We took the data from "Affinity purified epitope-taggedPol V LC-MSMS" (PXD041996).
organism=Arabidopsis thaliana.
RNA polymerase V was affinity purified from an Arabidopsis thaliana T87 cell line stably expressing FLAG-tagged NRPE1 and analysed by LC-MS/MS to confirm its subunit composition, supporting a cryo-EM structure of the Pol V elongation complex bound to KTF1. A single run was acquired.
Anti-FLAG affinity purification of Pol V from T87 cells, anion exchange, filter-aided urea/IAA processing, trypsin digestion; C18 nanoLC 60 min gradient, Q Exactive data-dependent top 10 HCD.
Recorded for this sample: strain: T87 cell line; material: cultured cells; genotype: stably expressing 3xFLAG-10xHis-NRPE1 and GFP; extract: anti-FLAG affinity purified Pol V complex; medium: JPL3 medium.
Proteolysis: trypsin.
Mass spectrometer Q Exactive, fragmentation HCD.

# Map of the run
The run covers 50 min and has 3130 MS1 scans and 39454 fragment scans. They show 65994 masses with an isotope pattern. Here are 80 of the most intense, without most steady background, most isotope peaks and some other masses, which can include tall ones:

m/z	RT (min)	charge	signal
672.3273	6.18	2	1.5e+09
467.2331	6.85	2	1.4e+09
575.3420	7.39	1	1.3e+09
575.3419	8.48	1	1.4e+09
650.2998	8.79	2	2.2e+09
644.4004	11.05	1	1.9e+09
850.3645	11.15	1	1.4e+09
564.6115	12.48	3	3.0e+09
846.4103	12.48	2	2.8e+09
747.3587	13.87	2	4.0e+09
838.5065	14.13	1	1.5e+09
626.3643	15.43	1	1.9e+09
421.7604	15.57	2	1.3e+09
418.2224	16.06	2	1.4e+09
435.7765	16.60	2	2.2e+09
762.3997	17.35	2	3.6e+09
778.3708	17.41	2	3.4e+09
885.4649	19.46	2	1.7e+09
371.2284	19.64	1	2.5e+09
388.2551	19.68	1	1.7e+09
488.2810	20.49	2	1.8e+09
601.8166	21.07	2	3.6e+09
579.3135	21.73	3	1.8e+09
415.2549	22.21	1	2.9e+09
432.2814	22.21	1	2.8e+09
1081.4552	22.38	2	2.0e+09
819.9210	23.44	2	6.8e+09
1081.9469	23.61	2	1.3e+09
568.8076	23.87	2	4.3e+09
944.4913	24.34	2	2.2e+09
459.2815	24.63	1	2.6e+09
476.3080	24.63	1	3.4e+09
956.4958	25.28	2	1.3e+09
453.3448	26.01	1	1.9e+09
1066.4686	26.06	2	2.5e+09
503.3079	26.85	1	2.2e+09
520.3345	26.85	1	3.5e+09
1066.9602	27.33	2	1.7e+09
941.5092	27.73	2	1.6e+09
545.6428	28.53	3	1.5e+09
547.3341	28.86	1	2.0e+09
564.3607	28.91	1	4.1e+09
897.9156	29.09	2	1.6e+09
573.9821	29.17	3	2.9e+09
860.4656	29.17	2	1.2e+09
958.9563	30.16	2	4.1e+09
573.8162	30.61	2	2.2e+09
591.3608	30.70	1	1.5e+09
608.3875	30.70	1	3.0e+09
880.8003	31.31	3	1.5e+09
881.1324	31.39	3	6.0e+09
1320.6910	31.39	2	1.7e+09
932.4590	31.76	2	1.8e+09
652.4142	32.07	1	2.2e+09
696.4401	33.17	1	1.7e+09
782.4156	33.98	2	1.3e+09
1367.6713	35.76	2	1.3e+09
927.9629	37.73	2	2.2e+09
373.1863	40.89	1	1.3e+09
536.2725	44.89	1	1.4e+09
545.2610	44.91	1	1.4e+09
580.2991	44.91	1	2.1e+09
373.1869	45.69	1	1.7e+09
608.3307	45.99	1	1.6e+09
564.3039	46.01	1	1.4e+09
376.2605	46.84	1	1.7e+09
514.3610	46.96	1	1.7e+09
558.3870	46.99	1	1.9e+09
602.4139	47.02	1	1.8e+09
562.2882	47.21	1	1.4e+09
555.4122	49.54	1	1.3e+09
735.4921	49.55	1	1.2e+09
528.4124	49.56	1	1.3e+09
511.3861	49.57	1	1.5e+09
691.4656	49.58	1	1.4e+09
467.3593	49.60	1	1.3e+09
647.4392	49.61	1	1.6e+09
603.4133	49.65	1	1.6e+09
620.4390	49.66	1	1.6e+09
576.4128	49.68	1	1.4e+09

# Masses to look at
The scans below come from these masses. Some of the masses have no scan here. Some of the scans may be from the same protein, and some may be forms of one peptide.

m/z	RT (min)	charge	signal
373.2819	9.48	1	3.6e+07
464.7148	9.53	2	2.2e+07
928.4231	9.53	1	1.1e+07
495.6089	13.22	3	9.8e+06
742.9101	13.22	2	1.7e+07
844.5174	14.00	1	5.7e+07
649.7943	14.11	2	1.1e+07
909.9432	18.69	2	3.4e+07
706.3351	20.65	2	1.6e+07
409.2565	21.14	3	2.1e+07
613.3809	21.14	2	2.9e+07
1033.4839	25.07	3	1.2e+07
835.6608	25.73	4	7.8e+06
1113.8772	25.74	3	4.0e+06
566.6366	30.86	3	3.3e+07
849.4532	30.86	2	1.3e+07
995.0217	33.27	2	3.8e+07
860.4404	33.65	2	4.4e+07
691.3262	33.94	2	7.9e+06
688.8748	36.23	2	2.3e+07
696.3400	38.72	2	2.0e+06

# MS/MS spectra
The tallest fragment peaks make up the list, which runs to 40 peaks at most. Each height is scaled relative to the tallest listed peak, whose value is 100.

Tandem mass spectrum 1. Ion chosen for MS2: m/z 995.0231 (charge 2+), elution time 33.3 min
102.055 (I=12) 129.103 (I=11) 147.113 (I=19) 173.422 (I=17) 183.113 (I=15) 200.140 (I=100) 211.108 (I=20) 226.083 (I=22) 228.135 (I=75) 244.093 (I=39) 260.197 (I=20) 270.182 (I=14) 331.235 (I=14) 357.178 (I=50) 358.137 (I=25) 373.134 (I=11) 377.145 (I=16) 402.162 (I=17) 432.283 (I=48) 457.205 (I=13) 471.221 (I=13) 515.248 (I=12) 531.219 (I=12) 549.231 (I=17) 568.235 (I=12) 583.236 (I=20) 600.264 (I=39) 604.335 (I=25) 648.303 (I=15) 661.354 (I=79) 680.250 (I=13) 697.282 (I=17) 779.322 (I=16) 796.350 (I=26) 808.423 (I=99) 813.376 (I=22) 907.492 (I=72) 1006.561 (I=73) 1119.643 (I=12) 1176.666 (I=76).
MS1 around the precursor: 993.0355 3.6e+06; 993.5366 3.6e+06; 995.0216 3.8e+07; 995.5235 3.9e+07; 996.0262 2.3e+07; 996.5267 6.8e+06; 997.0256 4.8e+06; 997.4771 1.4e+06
Best match: NLENENVGIVVFGGDTAIK
Estimated confidence: 99%
From: ATP synthase subunit alpha, mitochondrial (ATPA, P92549)
Annotated peaks:
102.055 (I=12)[immonium E] 129.103 (I=11)[y1-H2O] 147.113 (I=19)[y1] 173.422 (I=17)[?] 183.113 (I=15)[?] 200.140 (I=100)[a2] 211.108 (I=20)[b2-NH3] 226.083 (I=22)[int(EN-H2O)] 228.135 (I=75)[b2] 244.093 (I=39)[int(EN)] 260.197 (I=20)[y2] 270.182 (I=14)[int(VGI)] 331.235 (I=14)[y3] 357.178 (I=50)[b3] 358.137 (I=25)[int(NEN)] 373.134 (I=11)[int(ENE)] 377.145 (I=16)[int(FGGD)] 402.162 (I=17)[?] 432.283 (I=48)[y4] 457.205 (I=13)[int(NENV)] 471.221 (I=13)[b4] 515.248 (I=12)[?] 531.219 (I=12)[?] 549.231 (I=17)[?] 568.235 (I=12)[?] 583.236 (I=20)[b5-NH3] 600.264 (I=39)[b5] 604.335 (I=25)[y6] 648.303 (I=15)[?] 661.354 (I=79)[y7] 680.250 (I=13)[?] 697.282 (I=17)[b6-NH3] 779.322 (I=16)[?] 796.350 (I=26)[b7-NH3] 808.423 (I=99)[y8] 813.376 (I=22)[b7] 907.492 (I=72)[y9] 1006.561 (I=73)[y10] 1119.643 (I=12)[y11] 1176.666 (I=76)[y12].

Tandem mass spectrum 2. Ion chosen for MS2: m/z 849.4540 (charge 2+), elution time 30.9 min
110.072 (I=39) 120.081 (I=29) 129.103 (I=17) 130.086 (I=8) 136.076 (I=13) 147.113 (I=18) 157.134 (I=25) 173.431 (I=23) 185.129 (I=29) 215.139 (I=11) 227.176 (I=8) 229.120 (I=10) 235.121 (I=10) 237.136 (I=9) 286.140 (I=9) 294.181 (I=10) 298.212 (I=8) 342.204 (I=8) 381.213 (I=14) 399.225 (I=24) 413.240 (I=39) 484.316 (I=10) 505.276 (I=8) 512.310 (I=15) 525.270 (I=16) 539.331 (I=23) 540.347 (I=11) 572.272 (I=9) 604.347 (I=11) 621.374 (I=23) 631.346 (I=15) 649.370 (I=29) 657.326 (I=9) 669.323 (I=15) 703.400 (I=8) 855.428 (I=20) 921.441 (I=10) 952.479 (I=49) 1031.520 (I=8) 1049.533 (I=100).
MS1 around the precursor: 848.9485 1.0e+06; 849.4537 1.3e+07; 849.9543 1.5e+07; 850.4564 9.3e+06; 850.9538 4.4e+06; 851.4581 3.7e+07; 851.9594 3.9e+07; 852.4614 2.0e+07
Best match: ALIDVHPPPTFESFK
Estimated confidence: 99%
From: F18O14.25 (Q9LN45)
Annotated peaks:
110.072 (I=39)[immonium H] 120.081 (I=29)[immonium F] 129.103 (I=17)[y1-H2O] 130.086 (I=8)[y1-NH3] 136.076 (I=13)[?] 147.113 (I=18)[y1] 157.134 (I=25)[a2] 173.431 (I=23)[?] 185.129 (I=29)[b2] 215.139 (I=11)[?] 227.176 (I=8)[int(LI)] 229.120 (I=10)[int(ID)] 235.121 (I=10)[int(HP)] 237.136 (I=9)[int(VH)] 286.140 (I=9)[?] 294.181 (I=10)[y2] 298.212 (I=8)[b3] 342.204 (I=8)[int(LID)] 381.213 (I=14)[y3] 399.225 (I=24)[?] 413.240 (I=39)[b4] 484.316 (I=10)[a5] 505.276 (I=8)[?] 512.310 (I=15)[b5] 525.270 (I=16)[y9++] 539.331 (I=23)[?] 540.347 (I=11)[?] 572.272 (I=9)[int(PPTFE)] 604.347 (I=11)[?] 621.374 (I=23)[a6] 631.346 (I=15)[?] 649.370 (I=29)[b6] 657.326 (I=9)[y5] 669.323 (I=15)[int(PPPTFE)] 703.400 (I=8)[?] 855.428 (I=20)[y7] 921.441 (I=10)[?] 952.479 (I=49)[y8] 1031.520 (I=8)[y9-H2O] 1049.533 (I=100)[y9].

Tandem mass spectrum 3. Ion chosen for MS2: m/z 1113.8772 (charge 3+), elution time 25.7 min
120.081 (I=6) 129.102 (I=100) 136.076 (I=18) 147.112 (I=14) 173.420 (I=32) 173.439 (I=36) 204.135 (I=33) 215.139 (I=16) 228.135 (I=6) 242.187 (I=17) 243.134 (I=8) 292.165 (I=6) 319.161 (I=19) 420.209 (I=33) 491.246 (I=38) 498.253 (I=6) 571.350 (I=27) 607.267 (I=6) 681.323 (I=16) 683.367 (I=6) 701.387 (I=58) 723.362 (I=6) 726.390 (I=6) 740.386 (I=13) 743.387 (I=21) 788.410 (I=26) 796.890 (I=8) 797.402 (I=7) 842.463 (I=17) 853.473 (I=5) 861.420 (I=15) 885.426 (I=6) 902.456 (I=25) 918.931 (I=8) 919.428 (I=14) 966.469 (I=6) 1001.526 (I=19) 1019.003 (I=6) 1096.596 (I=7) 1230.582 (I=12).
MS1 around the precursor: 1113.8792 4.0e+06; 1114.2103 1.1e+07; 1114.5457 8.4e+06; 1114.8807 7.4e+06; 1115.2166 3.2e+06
Best match: KLTLDGDVSGEDYKAEDISSSQVNSPLATDGK
Estimated confidence: 99%
From: F18O14.25 (Q9LN45)
Annotated peaks:
120.081 (I=6)[?] 129.102 (I=100)[y1-H2O] 136.076 (I=18)[immonium Y] 147.112 (I=14)[y1] 173.420 (I=32)[?] 173.439 (I=36)[?] 204.135 (I=33)[y2] 215.139 (I=16)[int(LT)] 228.135 (I=6)[int(QV)] 242.187 (I=17)[b2] 243.134 (I=8)[?] 292.165 (I=6)[int(YK)] 319.161 (I=19)[y3] 420.209 (I=33)[y4] 491.246 (I=38)[y5] 498.253 (I=6)[int(PLATD)] 571.350 (I=27)[b5] 607.267 (I=6)[?] 681.323 (I=16)[?] 683.367 (I=6)[y7-H2O] 701.387 (I=58)[y7] 723.362 (I=6)[?] 726.390 (I=6)[?] 740.386 (I=13)[?] 743.387 (I=21)[b7] 788.410 (I=26)[y8] 796.890 (I=8)[b15++] 797.402 (I=7)[?] 842.463 (I=17)[b8] 853.473 (I=5)[?] 861.420 (I=15)[b16++] 885.426 (I=6)[y9-NH3] 902.456 (I=25)[y9] 918.931 (I=8)[b17++] 919.428 (I=14)[b17++ M+1] 966.469 (I=6)[b18-H2O++] 1001.526 (I=19)[y10] 1019.003 (I=6)[b19++] 1096.596 (I=7)[?] 1230.582 (I=12)[b12].

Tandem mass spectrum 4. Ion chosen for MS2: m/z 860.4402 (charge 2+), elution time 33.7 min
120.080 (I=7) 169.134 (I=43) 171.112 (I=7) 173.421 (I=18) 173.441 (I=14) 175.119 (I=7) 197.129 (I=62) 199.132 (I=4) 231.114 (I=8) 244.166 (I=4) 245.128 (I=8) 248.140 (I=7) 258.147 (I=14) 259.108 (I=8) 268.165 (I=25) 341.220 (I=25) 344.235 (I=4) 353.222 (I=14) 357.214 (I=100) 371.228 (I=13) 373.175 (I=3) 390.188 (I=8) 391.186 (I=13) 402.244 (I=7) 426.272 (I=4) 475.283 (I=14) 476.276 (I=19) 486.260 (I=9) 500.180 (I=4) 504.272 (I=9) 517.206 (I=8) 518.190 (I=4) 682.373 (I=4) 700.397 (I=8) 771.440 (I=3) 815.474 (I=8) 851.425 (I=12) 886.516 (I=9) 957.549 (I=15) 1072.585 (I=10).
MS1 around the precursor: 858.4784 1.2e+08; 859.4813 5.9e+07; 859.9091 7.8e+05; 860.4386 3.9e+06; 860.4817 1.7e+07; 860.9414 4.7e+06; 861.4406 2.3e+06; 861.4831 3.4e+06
Best match: QFGSDLDAATQALLNR
Estimated confidence: 90%
From: ATP synthase subunit alpha, mitochondrial (ATPA, P92549)
Annotated peaks:
120.080 (I=7)[immonium F] 169.134 (I=43)[?] 171.112 (I=7)[?] 173.421 (I=18)[?] 173.441 (I=14)[?] 175.119 (I=7)[y1] 197.129 (I=62)[?] 199.132 (I=4)[?] 231.114 (I=8)[?] 244.166 (I=4)[?] 245.128 (I=8)[?] 248.140 (I=7)[a2] 258.147 (I=14)[?] 259.108 (I=8)[b2-NH3] 268.165 (I=25)[?] 341.220 (I=25)[?] 344.235 (I=4)[?] 353.222 (I=14)[?] 357.214 (I=100)[?] 371.228 (I=13)[?] 373.175 (I=3)[?] 390.188 (I=8)[?] 391.186 (I=13)[?] 402.244 (I=7)[y3] 426.272 (I=4)[?] 475.283 (I=14)[?] 476.276 (I=19)[?] 486.260 (I=9)[?] 500.180 (I=4)[?] 504.272 (I=9)[?] 517.206 (I=8)[b5-H2O] 518.190 (I=4)[b5-NH3] 682.373 (I=4)[?] 700.397 (I=8)[?] 771.440 (I=3)[?] 815.474 (I=8)[y7] 851.425 (I=12)[prec-H2O++] 886.516 (I=9)[y8] 957.549 (I=15)[y9] 1072.585 (I=10)[y10].

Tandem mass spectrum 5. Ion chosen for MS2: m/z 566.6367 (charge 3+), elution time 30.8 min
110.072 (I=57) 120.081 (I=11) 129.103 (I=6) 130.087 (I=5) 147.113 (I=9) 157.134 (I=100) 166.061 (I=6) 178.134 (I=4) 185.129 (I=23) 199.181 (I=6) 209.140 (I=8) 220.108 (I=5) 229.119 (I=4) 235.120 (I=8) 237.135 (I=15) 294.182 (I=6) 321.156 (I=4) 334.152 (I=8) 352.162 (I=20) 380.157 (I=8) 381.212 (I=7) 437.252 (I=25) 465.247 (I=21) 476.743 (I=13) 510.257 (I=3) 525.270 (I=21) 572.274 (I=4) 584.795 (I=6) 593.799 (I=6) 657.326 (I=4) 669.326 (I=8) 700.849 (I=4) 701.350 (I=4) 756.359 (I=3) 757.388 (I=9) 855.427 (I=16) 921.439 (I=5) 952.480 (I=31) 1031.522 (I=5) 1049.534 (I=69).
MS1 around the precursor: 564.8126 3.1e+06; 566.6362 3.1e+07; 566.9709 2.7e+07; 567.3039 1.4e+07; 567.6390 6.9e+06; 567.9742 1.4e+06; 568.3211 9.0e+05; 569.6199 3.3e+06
The same neutral mass as scan 2, at another charge and at about the same time. Shared peaks include that scan's y1, y2, y3, y5, y7, y8, y9 and y9++.
Best match: ALIDVHPPPTFESFK
Estimated confidence: 99%
From: F18O14.25 (Q9LN45)
Annotated peaks:
110.072 (I=57)[immonium H] 120.081 (I=11)[immonium F] 129.103 (I=6)[y1-H2O] 130.087 (I=5)[y1-NH3] 147.113 (I=9)[y1] 157.134 (I=100)[a2] 166.061 (I=6)[?] 178.134 (I=4)[?] 185.129 (I=23)[b2] 199.181 (I=6)[?] 209.140 (I=8)[int(VH-CO)] 220.108 (I=5)[?] 229.119 (I=4)[int(ID)] 235.120 (I=8)[int(HP)] 237.135 (I=15)[int(VH)] 294.182 (I=6)[y2] 321.156 (I=4)[?] 334.152 (I=8)[?] 352.162 (I=20)[int(DVH)] 380.157 (I=8)[?] 381.212 (I=7)[y3] 437.252 (I=25)[?] 465.247 (I=21)[int(IDVH)] 476.743 (I=13)[y8++] 510.257 (I=3)[y4] 525.270 (I=21)[y9++] 572.274 (I=4)[int(PPTFE)] 584.795 (I=6)[y10-H2O++] 593.799 (I=6)[y10++] 657.326 (I=4)[y5] 669.326 (I=8)[int(PPPTFE)] 700.849 (I=4)[y12++] 701.350 (I=4)[y12++ M+1] 756.359 (I=3)[?] 757.388 (I=9)[y13++] 855.427 (I=16)[y7] 921.439 (I=5)[?] 952.480 (I=31)[y8] 1031.522 (I=5)[y9-H2O] 1049.534 (I=69)[y9].

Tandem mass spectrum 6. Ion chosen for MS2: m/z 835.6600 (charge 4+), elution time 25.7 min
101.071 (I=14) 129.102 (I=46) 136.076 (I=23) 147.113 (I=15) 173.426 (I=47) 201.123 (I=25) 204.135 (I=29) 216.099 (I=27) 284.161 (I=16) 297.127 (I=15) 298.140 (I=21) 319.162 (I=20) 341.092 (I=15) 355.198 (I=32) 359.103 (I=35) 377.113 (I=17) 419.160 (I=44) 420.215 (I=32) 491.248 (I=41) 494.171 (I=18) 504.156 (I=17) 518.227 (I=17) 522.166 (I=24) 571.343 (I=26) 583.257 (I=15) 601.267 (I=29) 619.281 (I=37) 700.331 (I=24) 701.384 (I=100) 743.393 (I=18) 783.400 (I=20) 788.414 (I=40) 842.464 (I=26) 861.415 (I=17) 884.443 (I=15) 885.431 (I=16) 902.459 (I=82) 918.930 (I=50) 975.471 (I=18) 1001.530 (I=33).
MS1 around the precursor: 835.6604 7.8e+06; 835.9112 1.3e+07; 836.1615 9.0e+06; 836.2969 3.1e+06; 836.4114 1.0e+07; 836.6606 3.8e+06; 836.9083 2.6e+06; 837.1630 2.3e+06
Same neutral mass as scan 3, at another charge and at about the same time. The peaks in common include scan 3's y1, y2, y3, y5, y7, y8, y9 and y10.
Best match: KLTLDGDVSGEDYKAEDISSSQVNSPLATDGK
Estimated confidence: 90%
From: F18O14.25 (Q9LN45)
Annotated peaks:
101.071 (I=14)[immonium Q] 129.102 (I=46)[y1-H2O] 136.076 (I=23)[immonium Y] 147.113 (I=15)[y1] 173.426 (I=47)[?] 201.123 (I=25)[int(IS)] 204.135 (I=29)[y2] 216.099 (I=27)[int(SQ)] 284.161 (I=16)[?] 297.127 (I=15)[?] 298.140 (I=21)[?] 319.162 (I=20)[y3] 341.092 (I=15)[?] 355.198 (I=32)[?] 359.103 (I=35)[?] 377.113 (I=17)[?] 419.160 (I=44)[?] 420.215 (I=32)[?] 491.248 (I=41)[y5] 494.171 (I=18)[?] 504.156 (I=17)[?] 518.227 (I=17)[?] 522.166 (I=24)[?] 571.343 (I=26)[b5] 583.257 (I=15)[?] 601.267 (I=29)[?] 619.281 (I=37)[?] 700.331 (I=24)[?] 701.384 (I=100)[y7] 743.393 (I=18)[b7] 783.400 (I=20)[?] 788.414 (I=40)[y8] 842.464 (I=26)[b8] 861.415 (I=17)[b16++] 884.443 (I=15)[y9-H2O] 885.431 (I=16)[y9-NH3] 902.459 (I=82)[y9] 918.930 (I=50)[b17++] 975.471 (I=18)[b18++] 1001.530 (I=33)[y10].

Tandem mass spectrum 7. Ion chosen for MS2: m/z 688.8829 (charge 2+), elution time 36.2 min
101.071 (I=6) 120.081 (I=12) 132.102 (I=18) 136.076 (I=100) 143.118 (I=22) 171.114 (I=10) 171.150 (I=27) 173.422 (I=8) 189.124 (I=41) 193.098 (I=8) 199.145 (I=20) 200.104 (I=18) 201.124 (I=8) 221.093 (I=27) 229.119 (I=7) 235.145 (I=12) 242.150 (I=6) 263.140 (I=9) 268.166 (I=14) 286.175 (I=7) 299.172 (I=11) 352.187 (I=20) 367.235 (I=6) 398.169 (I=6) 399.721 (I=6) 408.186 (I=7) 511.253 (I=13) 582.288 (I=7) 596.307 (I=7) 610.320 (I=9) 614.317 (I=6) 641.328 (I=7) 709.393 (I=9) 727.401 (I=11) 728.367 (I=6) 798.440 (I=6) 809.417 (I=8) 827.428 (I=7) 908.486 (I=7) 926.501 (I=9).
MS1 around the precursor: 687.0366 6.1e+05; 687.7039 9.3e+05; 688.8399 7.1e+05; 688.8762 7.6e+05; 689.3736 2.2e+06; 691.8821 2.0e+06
Best match: VVSVGDGIAQVYGL
Estimated confidence: 90%
From: ATP synthase subunit alpha, mitochondrial (ATPA, P92549)
Annotated peaks:
101.071 (I=6)[immonium Q] 120.081 (I=12)[?] 132.102 (I=18)[y1] 136.076 (I=100)[immonium Y] 143.118 (I=22)[?] 171.114 (I=10)[y2-H2O] 171.150 (I=27)[a2] 173.422 (I=8)[?] 189.124 (I=41)[y2] 193.098 (I=8)[int(YG-CO)] 199.145 (I=20)[b2] 200.104 (I=18)[int(AQ)] 201.124 (I=8)[?] 221.093 (I=27)[int(YG)] 229.119 (I=7)[?] 235.145 (I=12)[int(VY-CO)] 242.150 (I=6)[int(GIA)] 263.140 (I=9)[int(VY)] 268.166 (I=14)[b3-H2O] 286.175 (I=7)[b3] 299.172 (I=11)[int(AQV)] 352.187 (I=20)[y3] 367.235 (I=6)[b4-H2O] 398.169 (I=6)[?] 399.721 (I=6)[?] 408.186 (I=7)[?] 511.253 (I=13)[?] 582.288 (I=7)[?] 596.307 (I=7)[b7-H2O] 610.320 (I=9)[?] 614.317 (I=6)[b7] 641.328 (I=7)[?] 709.393 (I=9)[b8-H2O] 727.401 (I=11)[b8] 728.367 (I=6)[?] 798.440 (I=6)[b9] 809.417 (I=8)[?] 827.428 (I=7)[?] 908.486 (I=7)[b10-H2O] 926.501 (I=9)[b10].

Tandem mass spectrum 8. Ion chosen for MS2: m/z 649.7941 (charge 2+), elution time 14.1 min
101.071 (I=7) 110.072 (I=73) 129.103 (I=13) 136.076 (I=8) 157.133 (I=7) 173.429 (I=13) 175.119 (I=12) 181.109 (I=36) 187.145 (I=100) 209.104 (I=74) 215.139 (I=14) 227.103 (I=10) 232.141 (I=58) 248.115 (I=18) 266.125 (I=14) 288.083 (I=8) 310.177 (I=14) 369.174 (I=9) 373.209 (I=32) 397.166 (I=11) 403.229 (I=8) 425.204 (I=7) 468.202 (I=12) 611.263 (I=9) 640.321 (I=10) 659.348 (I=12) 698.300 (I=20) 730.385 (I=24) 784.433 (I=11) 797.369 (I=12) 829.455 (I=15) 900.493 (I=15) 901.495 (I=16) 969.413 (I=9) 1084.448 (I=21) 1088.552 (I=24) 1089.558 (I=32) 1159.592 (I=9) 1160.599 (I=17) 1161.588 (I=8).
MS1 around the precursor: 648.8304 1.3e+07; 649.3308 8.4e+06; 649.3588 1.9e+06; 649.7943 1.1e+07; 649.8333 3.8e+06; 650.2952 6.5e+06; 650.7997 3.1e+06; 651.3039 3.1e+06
Best match: TLDGDVSGEDYK
Estimated confidence: 99%
From: F18O14.25 (Q9LN45)
Annotated peaks:
101.071 (I=7)[?] 110.072 (I=73)[?] 129.103 (I=13)[y1-H2O] 136.076 (I=8)[immonium Y] 157.133 (I=7)[?] 173.429 (I=13)[?] 175.119 (I=12)[?] 181.109 (I=36)[?] 187.145 (I=100)[a2] 209.104 (I=74)[?] 215.139 (I=14)[b2] 227.103 (I=10)[?] 232.141 (I=58)[?] 248.115 (I=18)[?] 266.125 (I=14)[?] 288.083 (I=8)[int(DGD)] 310.177 (I=14)[y2] 369.174 (I=9)[b4-H2O] 373.209 (I=32)[?] 397.166 (I=11)[?] 403.229 (I=8)[?] 425.204 (I=7)[y3] 468.202 (I=12)[?] 611.263 (I=9)[y5] 640.321 (I=10)[?] 659.348 (I=12)[?] 698.300 (I=20)[y6] 730.385 (I=24)[?] 784.433 (I=11)[?] 797.369 (I=12)[y7] 829.455 (I=15)[?] 900.493 (I=15)[?] 901.495 (I=16)[?] 969.413 (I=9)[y9] 1084.448 (I=21)[y10] 1088.552 (I=24)[?] 1089.558 (I=32)[?] 1159.592 (I=9)[?] 1160.599 (I=17)[?] 1161.588 (I=8)[?].

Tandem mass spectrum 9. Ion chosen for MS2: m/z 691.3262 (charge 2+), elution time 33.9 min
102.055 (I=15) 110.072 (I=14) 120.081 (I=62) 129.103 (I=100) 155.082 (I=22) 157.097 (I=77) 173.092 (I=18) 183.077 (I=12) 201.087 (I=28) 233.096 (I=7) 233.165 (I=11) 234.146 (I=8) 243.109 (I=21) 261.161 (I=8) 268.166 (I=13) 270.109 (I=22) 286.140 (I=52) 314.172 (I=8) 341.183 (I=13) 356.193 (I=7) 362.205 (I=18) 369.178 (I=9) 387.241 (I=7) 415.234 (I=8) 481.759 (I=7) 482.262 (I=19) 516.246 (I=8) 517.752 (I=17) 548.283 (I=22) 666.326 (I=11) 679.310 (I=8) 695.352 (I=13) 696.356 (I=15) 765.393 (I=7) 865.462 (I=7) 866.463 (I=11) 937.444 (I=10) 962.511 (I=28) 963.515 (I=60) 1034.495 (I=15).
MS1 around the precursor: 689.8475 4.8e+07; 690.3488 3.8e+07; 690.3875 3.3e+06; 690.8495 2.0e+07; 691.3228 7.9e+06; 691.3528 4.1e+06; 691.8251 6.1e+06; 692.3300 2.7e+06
Best match: EAFPGDVFYLHS
Estimated confidence: 99%
From: ATP synthase subunit alpha, mitochondrial (ATPA, P92549)
Annotated peaks:
102.055 (I=15)[a1] 110.072 (I=14)[immonium H] 120.081 (I=62)[immonium F] 129.103 (I=100)[?] 155.082 (I=22)[?] 157.097 (I=77)[?] 173.092 (I=18)[a2] 183.077 (I=12)[b2-H2O] 201.087 (I=28)[b2] 233.096 (I=7)[?] 233.165 (I=11)[?] 234.146 (I=8)[?] 243.109 (I=21)[y2] 261.161 (I=8)[?] 268.166 (I=13)[?] 270.109 (I=22)[int(PGD)] 286.140 (I=52)[?] 314.172 (I=8)[?] 341.183 (I=13)[?] 356.193 (I=7)[y3] 362.205 (I=18)[?] 369.178 (I=9)[int(PGDV)] 387.241 (I=7)[?] 415.234 (I=8)[?] 481.759 (I=7)[?] 482.262 (I=19)[?] 516.246 (I=8)[int(PGDVF)] 517.752 (I=17)[y9++] 548.283 (I=22)[?] 666.326 (I=11)[y5] 679.310 (I=8)[int(PGDVFY)] 695.352 (I=13)[?] 696.356 (I=15)[?] 765.393 (I=7)[y6] 865.462 (I=7)[?] 866.463 (I=11)[?] 937.444 (I=10)[y8] 962.511 (I=28)[?] 963.515 (I=60)[?] 1034.495 (I=15)[y9].

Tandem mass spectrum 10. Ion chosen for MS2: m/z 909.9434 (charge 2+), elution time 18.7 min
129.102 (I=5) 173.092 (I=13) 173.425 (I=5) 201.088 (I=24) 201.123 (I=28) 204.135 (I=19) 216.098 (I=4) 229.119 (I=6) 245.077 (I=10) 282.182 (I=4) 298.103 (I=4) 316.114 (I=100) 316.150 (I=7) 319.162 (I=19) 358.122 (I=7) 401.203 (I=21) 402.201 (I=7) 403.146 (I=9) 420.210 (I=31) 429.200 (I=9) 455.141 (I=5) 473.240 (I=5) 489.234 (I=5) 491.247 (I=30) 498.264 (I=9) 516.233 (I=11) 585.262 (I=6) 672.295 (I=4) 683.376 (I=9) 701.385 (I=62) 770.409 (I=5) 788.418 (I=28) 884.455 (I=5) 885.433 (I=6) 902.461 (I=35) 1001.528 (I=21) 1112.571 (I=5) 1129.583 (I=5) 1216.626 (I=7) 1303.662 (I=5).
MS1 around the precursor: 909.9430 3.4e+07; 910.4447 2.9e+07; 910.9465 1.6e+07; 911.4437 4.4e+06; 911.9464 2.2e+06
Against scan 3, this peptide measures about 1520.74 Da lighter. Recurring here: that scan's y2, y3, y4, y5, y7, y8, y9 and y10.
Best match: AEDISSSQVNSPLATDGK
Estimated confidence: 99%
From: F18O14.25 (Q9LN45)
Annotated peaks:
129.102 (I=5)[y1-H2O] 173.092 (I=13)[a2] 173.425 (I=5)[?] 201.088 (I=24)[b2] 201.123 (I=28)[int(IS)] 204.135 (I=19)[y2] 216.098 (I=4)[int(SQ)] 229.119 (I=6)[int(DI)] 245.077 (I=10)[int(ED)] 282.182 (I=4)[int(PLA)] 298.103 (I=4)[b3-H2O] 316.114 (I=100)[b3] 316.150 (I=7)[int(DIS)] 319.162 (I=19)[y3] 358.122 (I=7)[?] 401.203 (I=21)[a4] 402.201 (I=7)[y4-H2O] 403.146 (I=9)[?] 420.210 (I=31)[y4] 429.200 (I=9)[b4] 455.141 (I=5)[?] 473.240 (I=5)[y5-H2O] 489.234 (I=5)[?] 491.247 (I=30)[y5] 498.264 (I=9)[?] 516.233 (I=11)[b5] 585.262 (I=6)[?] 672.295 (I=4)[?] 683.376 (I=9)[y7-H2O] 701.385 (I=62)[y7] 770.409 (I=5)[y8-H2O] 788.418 (I=28)[y8] 884.455 (I=5)[y9-H2O] 885.433 (I=6)[y9-NH3] 902.461 (I=35)[y9] 1001.528 (I=21)[y10] 1112.571 (I=5)[y11-NH3] 1129.583 (I=5)[y11] 1216.626 (I=7)[y12] 1303.662 (I=5)[y13].

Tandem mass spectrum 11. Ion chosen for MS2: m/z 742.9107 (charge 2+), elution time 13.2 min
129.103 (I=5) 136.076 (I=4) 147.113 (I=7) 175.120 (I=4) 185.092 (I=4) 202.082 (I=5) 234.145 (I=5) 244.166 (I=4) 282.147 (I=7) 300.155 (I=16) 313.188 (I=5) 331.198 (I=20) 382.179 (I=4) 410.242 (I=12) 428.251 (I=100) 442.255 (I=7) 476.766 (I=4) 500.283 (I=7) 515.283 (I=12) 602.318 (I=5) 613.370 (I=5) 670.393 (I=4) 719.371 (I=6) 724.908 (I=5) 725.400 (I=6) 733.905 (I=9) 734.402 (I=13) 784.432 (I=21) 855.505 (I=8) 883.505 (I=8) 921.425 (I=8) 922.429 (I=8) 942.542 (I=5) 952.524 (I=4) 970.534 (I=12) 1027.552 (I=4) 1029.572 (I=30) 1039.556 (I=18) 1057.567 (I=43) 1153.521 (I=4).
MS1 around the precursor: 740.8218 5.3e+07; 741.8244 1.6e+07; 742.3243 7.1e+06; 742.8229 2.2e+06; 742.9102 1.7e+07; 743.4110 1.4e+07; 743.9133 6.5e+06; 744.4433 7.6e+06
Best match: RITELGNVSSPPSK
Estimated confidence: 99%
From: F18O14.25 (Q9LN45)
Annotated peaks:
129.103 (I=5)[y1-H2O] 136.076 (I=4)[?] 147.113 (I=7)[y1] 175.120 (I=4)[?] 185.092 (I=4)[int(SP)] 202.082 (I=5)[?] 234.145 (I=5)[y2] 244.166 (I=4)[?] 282.147 (I=7)[int(SPP)] 300.155 (I=16)[int(ELG)] 313.188 (I=5)[y3-H2O] 331.198 (I=20)[y3] 382.179 (I=4)[?] 410.242 (I=12)[y4-H2O] 428.251 (I=100)[y4] 442.255 (I=7)[b8++] 476.766 (I=4)[b9-H2O++] 500.283 (I=7)[b4] 515.283 (I=12)[y5] 602.318 (I=5)[y6] 613.370 (I=5)[b5] 670.393 (I=4)[b6] 719.371 (I=6)[?] 724.908 (I=5)[?] 725.400 (I=6)[?] 733.905 (I=9)[prec-H2O++] 734.402 (I=13)[prec-NH3++] 784.432 (I=21)[b7] 855.505 (I=8)[a8] 883.505 (I=8)[b8] 921.425 (I=8)[?] 922.429 (I=8)[?] 942.542 (I=5)[a9] 952.524 (I=4)[b9-H2O] 970.534 (I=12)[b9] 1027.552 (I=4)[?] 1029.572 (I=30)[a10] 1039.556 (I=18)[b10-H2O] 1057.567 (I=43)[b10] 1153.521 (I=4)[?].

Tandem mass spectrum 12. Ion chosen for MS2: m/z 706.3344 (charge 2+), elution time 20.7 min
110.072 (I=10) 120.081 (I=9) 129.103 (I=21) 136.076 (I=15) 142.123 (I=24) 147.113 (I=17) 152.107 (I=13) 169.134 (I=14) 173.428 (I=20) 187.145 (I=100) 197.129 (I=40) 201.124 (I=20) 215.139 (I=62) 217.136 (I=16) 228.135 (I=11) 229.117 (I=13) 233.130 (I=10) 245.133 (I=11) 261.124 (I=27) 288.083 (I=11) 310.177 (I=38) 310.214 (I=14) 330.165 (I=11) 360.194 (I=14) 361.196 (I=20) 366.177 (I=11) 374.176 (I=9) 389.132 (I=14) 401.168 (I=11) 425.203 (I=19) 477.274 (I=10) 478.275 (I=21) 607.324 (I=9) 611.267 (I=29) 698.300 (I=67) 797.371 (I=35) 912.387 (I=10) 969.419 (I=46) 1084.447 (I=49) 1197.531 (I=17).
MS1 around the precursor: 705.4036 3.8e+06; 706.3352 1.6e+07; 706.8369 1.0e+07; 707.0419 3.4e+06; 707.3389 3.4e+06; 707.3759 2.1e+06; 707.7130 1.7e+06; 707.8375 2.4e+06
Relative to scan 8, this peptide measures about 113.08 Da heavier. Recurring here: scan 8's y2, y3, y5, y6, y7, y9 and y10.
Best match: LTLDGDVSGEDYK
Estimated confidence: 99%
From: F18O14.25 (Q9LN45)
Annotated peaks:
110.072 (I=10)[?] 120.081 (I=9)[?] 129.103 (I=21)[y1-H2O] 136.076 (I=15)[immonium Y] 142.123 (I=24)[?] 147.113 (I=17)[y1] 152.107 (I=13)[?] 169.134 (I=14)[?] 173.428 (I=20)[?] 187.145 (I=100)[a2] 197.129 (I=40)[b2-H2O] 201.124 (I=20)[int(LD-CO)] 215.139 (I=62)[b2] 217.136 (I=16)[?] 228.135 (I=11)[?] 229.117 (I=13)[int(LD)] 233.130 (I=10)[?] 245.133 (I=11)[?] 261.124 (I=27)[?] 288.083 (I=11)[int(DGD)] 310.177 (I=38)[y2] 310.214 (I=14)[b3-H2O] 330.165 (I=11)[int(TLD)] 360.194 (I=14)[?] 361.196 (I=20)[?] 366.177 (I=11)[?] 374.176 (I=9)[?] 389.132 (I=14)[int(SGED)] 401.168 (I=11)[int(LDGD)] 425.203 (I=19)[y3] 477.274 (I=10)[?] 478.275 (I=21)[?] 607.324 (I=9)[?] 611.267 (I=29)[y5] 698.300 (I=67)[y6] 797.371 (I=35)[y7] 912.387 (I=10)[?] 969.419 (I=46)[y9] 1084.447 (I=49)[y10] 1197.531 (I=17)[y11].

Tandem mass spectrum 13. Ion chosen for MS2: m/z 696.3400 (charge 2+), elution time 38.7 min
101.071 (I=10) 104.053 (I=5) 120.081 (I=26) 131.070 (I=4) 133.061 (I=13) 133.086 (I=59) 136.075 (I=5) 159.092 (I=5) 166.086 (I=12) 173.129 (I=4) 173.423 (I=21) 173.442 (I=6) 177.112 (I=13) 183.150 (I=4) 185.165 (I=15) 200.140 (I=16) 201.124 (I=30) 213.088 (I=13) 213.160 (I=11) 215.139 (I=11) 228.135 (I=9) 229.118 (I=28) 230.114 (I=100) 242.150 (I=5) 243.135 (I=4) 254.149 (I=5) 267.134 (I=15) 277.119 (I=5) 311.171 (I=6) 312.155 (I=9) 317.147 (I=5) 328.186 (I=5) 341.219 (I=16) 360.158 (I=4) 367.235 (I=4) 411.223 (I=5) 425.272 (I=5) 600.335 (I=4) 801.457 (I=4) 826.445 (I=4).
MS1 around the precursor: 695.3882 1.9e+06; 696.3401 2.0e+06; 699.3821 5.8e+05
Best match: unknown

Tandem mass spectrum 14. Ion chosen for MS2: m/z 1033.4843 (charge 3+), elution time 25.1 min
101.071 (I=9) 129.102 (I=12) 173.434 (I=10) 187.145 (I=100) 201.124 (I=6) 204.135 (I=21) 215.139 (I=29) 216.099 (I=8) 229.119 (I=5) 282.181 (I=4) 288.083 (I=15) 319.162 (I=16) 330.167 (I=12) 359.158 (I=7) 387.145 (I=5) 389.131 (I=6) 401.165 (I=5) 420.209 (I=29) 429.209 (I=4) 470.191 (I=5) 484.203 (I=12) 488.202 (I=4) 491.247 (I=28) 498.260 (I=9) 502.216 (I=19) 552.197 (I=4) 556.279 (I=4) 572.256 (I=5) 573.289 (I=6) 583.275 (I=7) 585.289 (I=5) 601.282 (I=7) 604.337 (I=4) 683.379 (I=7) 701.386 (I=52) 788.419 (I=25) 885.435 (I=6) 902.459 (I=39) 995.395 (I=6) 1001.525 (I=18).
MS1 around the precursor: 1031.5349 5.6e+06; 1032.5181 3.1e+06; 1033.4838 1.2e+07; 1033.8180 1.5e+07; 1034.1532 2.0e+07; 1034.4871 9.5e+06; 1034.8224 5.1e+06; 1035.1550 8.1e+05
Compared with scan 3, this peptide measures about 241.18 Da lighter. Recurring here: that scan's y2, y3, y4, y5, y7, y8, y9 and y10. Moved by the same mass: that scan's b5 to 330.17 (b3 here), b7 to 502.22 (b5 here), b8 to 601.28 (b6 here).
Best match: TLDGDVSGEDYKAEDISSSQVNSPLATDGK
Estimated confidence: 90%
From: F18O14.25 (Q9LN45)
Annotated peaks:
101.071 (I=9)[immonium Q] 129.102 (I=12)[y1-H2O] 173.434 (I=10)[?] 187.145 (I=100)[a2] 201.124 (I=6)[int(IS)] 204.135 (I=21)[y2] 215.139 (I=29)[b2] 216.099 (I=8)[int(SQ)] 229.119 (I=5)[int(LD)] 282.181 (I=4)[int(PLA)] 288.083 (I=15)[int(DGD)] 319.162 (I=16)[y3] 330.167 (I=12)[b3] 359.158 (I=7)[int(GDVS)] 387.145 (I=5)[?] 389.131 (I=6)[int(SGED)] 401.165 (I=5)[int(LDGD)] 420.209 (I=29)[y4] 429.209 (I=4)[int(SQVN)] 470.191 (I=5)[?] 484.203 (I=12)[b5-H2O] 488.202 (I=4)[?] 491.247 (I=28)[y5] 498.260 (I=9)[int(PLATD)] 502.216 (I=19)[b5] 552.197 (I=4)[?] 556.279 (I=4)[?] 572.256 (I=5)[?] 573.289 (I=6)[a6] 583.275 (I=7)[b6-H2O] 585.289 (I=5)[?] 601.282 (I=7)[b6] 604.337 (I=4)[y6] 683.379 (I=7)[y7-H2O] 701.386 (I=52)[y7] 788.419 (I=25)[y8] 885.435 (I=6)[y9-NH3] 902.459 (I=39)[y9] 995.395 (I=6)[?] 1001.525 (I=18)[y10].

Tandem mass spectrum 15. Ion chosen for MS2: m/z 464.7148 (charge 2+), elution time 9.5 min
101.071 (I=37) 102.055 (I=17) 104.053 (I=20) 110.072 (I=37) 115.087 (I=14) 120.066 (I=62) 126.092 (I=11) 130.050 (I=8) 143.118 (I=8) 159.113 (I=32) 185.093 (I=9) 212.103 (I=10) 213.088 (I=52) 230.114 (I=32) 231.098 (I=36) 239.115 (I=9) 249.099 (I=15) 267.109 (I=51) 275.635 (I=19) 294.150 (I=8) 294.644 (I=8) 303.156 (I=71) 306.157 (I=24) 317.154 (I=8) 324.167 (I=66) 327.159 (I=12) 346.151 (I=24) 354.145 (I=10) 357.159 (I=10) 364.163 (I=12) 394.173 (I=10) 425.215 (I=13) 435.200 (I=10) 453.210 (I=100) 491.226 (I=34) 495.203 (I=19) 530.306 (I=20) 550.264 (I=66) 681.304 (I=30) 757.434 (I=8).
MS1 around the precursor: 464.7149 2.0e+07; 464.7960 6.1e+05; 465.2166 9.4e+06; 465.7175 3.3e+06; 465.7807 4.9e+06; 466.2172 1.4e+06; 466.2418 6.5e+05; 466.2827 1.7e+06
Best match: SVHEPMQT
Estimated confidence: 98%
From: ATP synthase subunit alpha, mitochondrial (ATPA, P92549)
Annotated peaks:
101.071 (I=37)[immonium Q] 102.055 (I=17)[y1-H2O] 104.053 (I=20)[immonium M] 110.072 (I=37)[immonium H] 115.087 (I=14)[?] 120.066 (I=62)[y1] 126.092 (I=11)[?] 130.050 (I=8)[?] 143.118 (I=8)[?] 159.113 (I=32)[a2] 185.093 (I=9)[?] 212.103 (I=10)[?] 213.088 (I=52)[?] 230.114 (I=32)[y2-H2O] 231.098 (I=36)[y2-NH3] 239.115 (I=9)[int(HE-CO)] 249.099 (I=15)[int(HE-H2O)] 267.109 (I=51)[int(HE)] 275.635 (I=19)[b5++] 294.150 (I=8)[?] 294.644 (I=8)[?] 303.156 (I=71)[?] 306.157 (I=24)[b3-H2O] 317.154 (I=8)[?] 324.167 (I=66)[b3] 327.159 (I=12)[?] 346.151 (I=24)[int(HEP-H2O)] 354.145 (I=10)[?] 357.159 (I=10)[int(PMQ)] 364.163 (I=12)[int(HEP)] 394.173 (I=10)[?] 425.215 (I=13)[a4] 435.200 (I=10)[b4-H2O] 453.210 (I=100)[b4] 491.226 (I=34)[?] 495.203 (I=19)[int(HEPM)] 530.306 (I=20)[?] 550.264 (I=66)[b5] 681.304 (I=30)[b6] 757.434 (I=8)[?].

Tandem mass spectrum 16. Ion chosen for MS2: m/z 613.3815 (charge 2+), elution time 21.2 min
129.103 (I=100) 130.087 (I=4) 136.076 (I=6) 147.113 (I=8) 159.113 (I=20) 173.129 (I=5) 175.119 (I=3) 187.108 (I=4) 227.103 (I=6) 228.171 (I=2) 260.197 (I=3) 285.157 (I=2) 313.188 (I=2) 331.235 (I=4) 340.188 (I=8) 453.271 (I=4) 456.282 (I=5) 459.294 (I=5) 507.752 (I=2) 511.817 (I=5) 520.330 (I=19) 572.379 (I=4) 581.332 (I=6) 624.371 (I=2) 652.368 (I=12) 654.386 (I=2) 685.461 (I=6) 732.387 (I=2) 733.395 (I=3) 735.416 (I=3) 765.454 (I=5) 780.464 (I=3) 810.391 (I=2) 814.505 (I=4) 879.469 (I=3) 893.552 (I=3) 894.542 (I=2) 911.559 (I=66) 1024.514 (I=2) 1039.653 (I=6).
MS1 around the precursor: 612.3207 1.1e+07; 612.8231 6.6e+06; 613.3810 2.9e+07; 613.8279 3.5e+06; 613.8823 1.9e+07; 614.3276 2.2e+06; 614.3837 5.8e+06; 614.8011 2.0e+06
Best match: SVKPELLQALK
Estimated confidence: 99%
From: ATP synthase subunit alpha, mitochondrial (ATPA, P92549)
Annotated peaks:
129.103 (I=100)[y1-H2O] 130.087 (I=4)[y1-NH3] 136.076 (I=6)[?] 147.113 (I=8)[y1] 159.113 (I=20)[a2] 173.129 (I=5)[?] 175.119 (I=3)[?] 187.108 (I=4)[b2] 227.103 (I=6)[int(PE)] 228.171 (I=2)[int(VK)] 260.197 (I=3)[y2] 285.157 (I=2)[?] 313.188 (I=2)[int(LQA)] 331.235 (I=4)[y3] 340.188 (I=8)[int(PEL)] 453.271 (I=4)[int(PELL)] 456.282 (I=5)[y8++] 459.294 (I=5)[y4] 507.752 (I=2)[?] 511.817 (I=5)[y9-NH3++] 520.330 (I=19)[y9++] 572.379 (I=4)[y5] 581.332 (I=6)[int(PELLQ)] 624.371 (I=2)[?] 652.368 (I=12)[int(PELLQA)] 654.386 (I=2)[b6] 685.461 (I=6)[y6] 732.387 (I=2)[?] 733.395 (I=3)[?] 735.416 (I=3)[?] 765.454 (I=5)[?] 780.464 (I=3)[?] 810.391 (I=2)[?] 814.505 (I=4)[y7] 879.469 (I=3)[?] 893.552 (I=3)[y8-H2O] 894.542 (I=2)[?] 911.559 (I=66)[y8] 1024.514 (I=2)[?] 1039.653 (I=6)[y9].

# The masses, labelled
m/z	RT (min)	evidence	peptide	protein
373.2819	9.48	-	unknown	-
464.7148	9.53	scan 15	SVHEPMQT	ATPA
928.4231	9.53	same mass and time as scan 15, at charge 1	SVHEPMQT	ATPA
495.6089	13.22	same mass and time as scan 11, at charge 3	RITELGNVSSPPSK	F18O14.25 (Q9LN45)
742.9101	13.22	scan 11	RITELGNVSSPPSK	F18O14.25 (Q9LN45)
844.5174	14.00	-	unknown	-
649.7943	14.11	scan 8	TLDGDVSGEDYK	F18O14.25 (Q9LN45)
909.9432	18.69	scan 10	AEDISSSQVNSPLATDGK	F18O14.25 (Q9LN45)
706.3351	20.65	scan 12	LTLDGDVSGEDYK	F18O14.25 (Q9LN45)
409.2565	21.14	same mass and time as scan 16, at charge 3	SVKPELLQALK	ATPA
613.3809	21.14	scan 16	SVKPELLQALK	ATPA
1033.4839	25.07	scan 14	TLDGDVSGEDYKAEDISSSQVNSPLATDGK	F18O14.25 (Q9LN45)
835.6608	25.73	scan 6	KLTLDGDVSGEDYKAEDISSSQVNSPLATDGK	F18O14.25 (Q9LN45)
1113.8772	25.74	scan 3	KLTLDGDVSGEDYKAEDISSSQVNSPLATDGK	F18O14.25 (Q9LN45)
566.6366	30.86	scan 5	ALIDVHPPPTFESFK	F18O14.25 (Q9LN45)
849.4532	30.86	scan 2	ALIDVHPPPTFESFK	F18O14.25 (Q9LN45)
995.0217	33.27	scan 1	NLENENVGIVVFGGDTAIK	ATPA
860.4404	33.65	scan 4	QFGSDLDAATQALLNR	ATPA
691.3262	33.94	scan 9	EAFPGDVFYLHS	ATPA
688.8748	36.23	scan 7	VVSVGDGIAQVYGL	ATPA
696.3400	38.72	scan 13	unknown	-

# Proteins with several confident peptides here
- Scans 1, 4, 7, 9, 15 and 16: 6 peptides of ATP synthase subunit alpha, mitochondrial (ATPA, P92549). These scans cover residues 33-46, 67-85, 143-150, 295-306, 408-423 and 474-484 of its 507 residues.
- Scans 2, 3, 5, 6, 8, 10, 11, 12 and 14: 7 peptides of F18O14.25 (Q9LN45). These scans cover residues 56-69, 79-110 and 155-169 of its 1314 residues.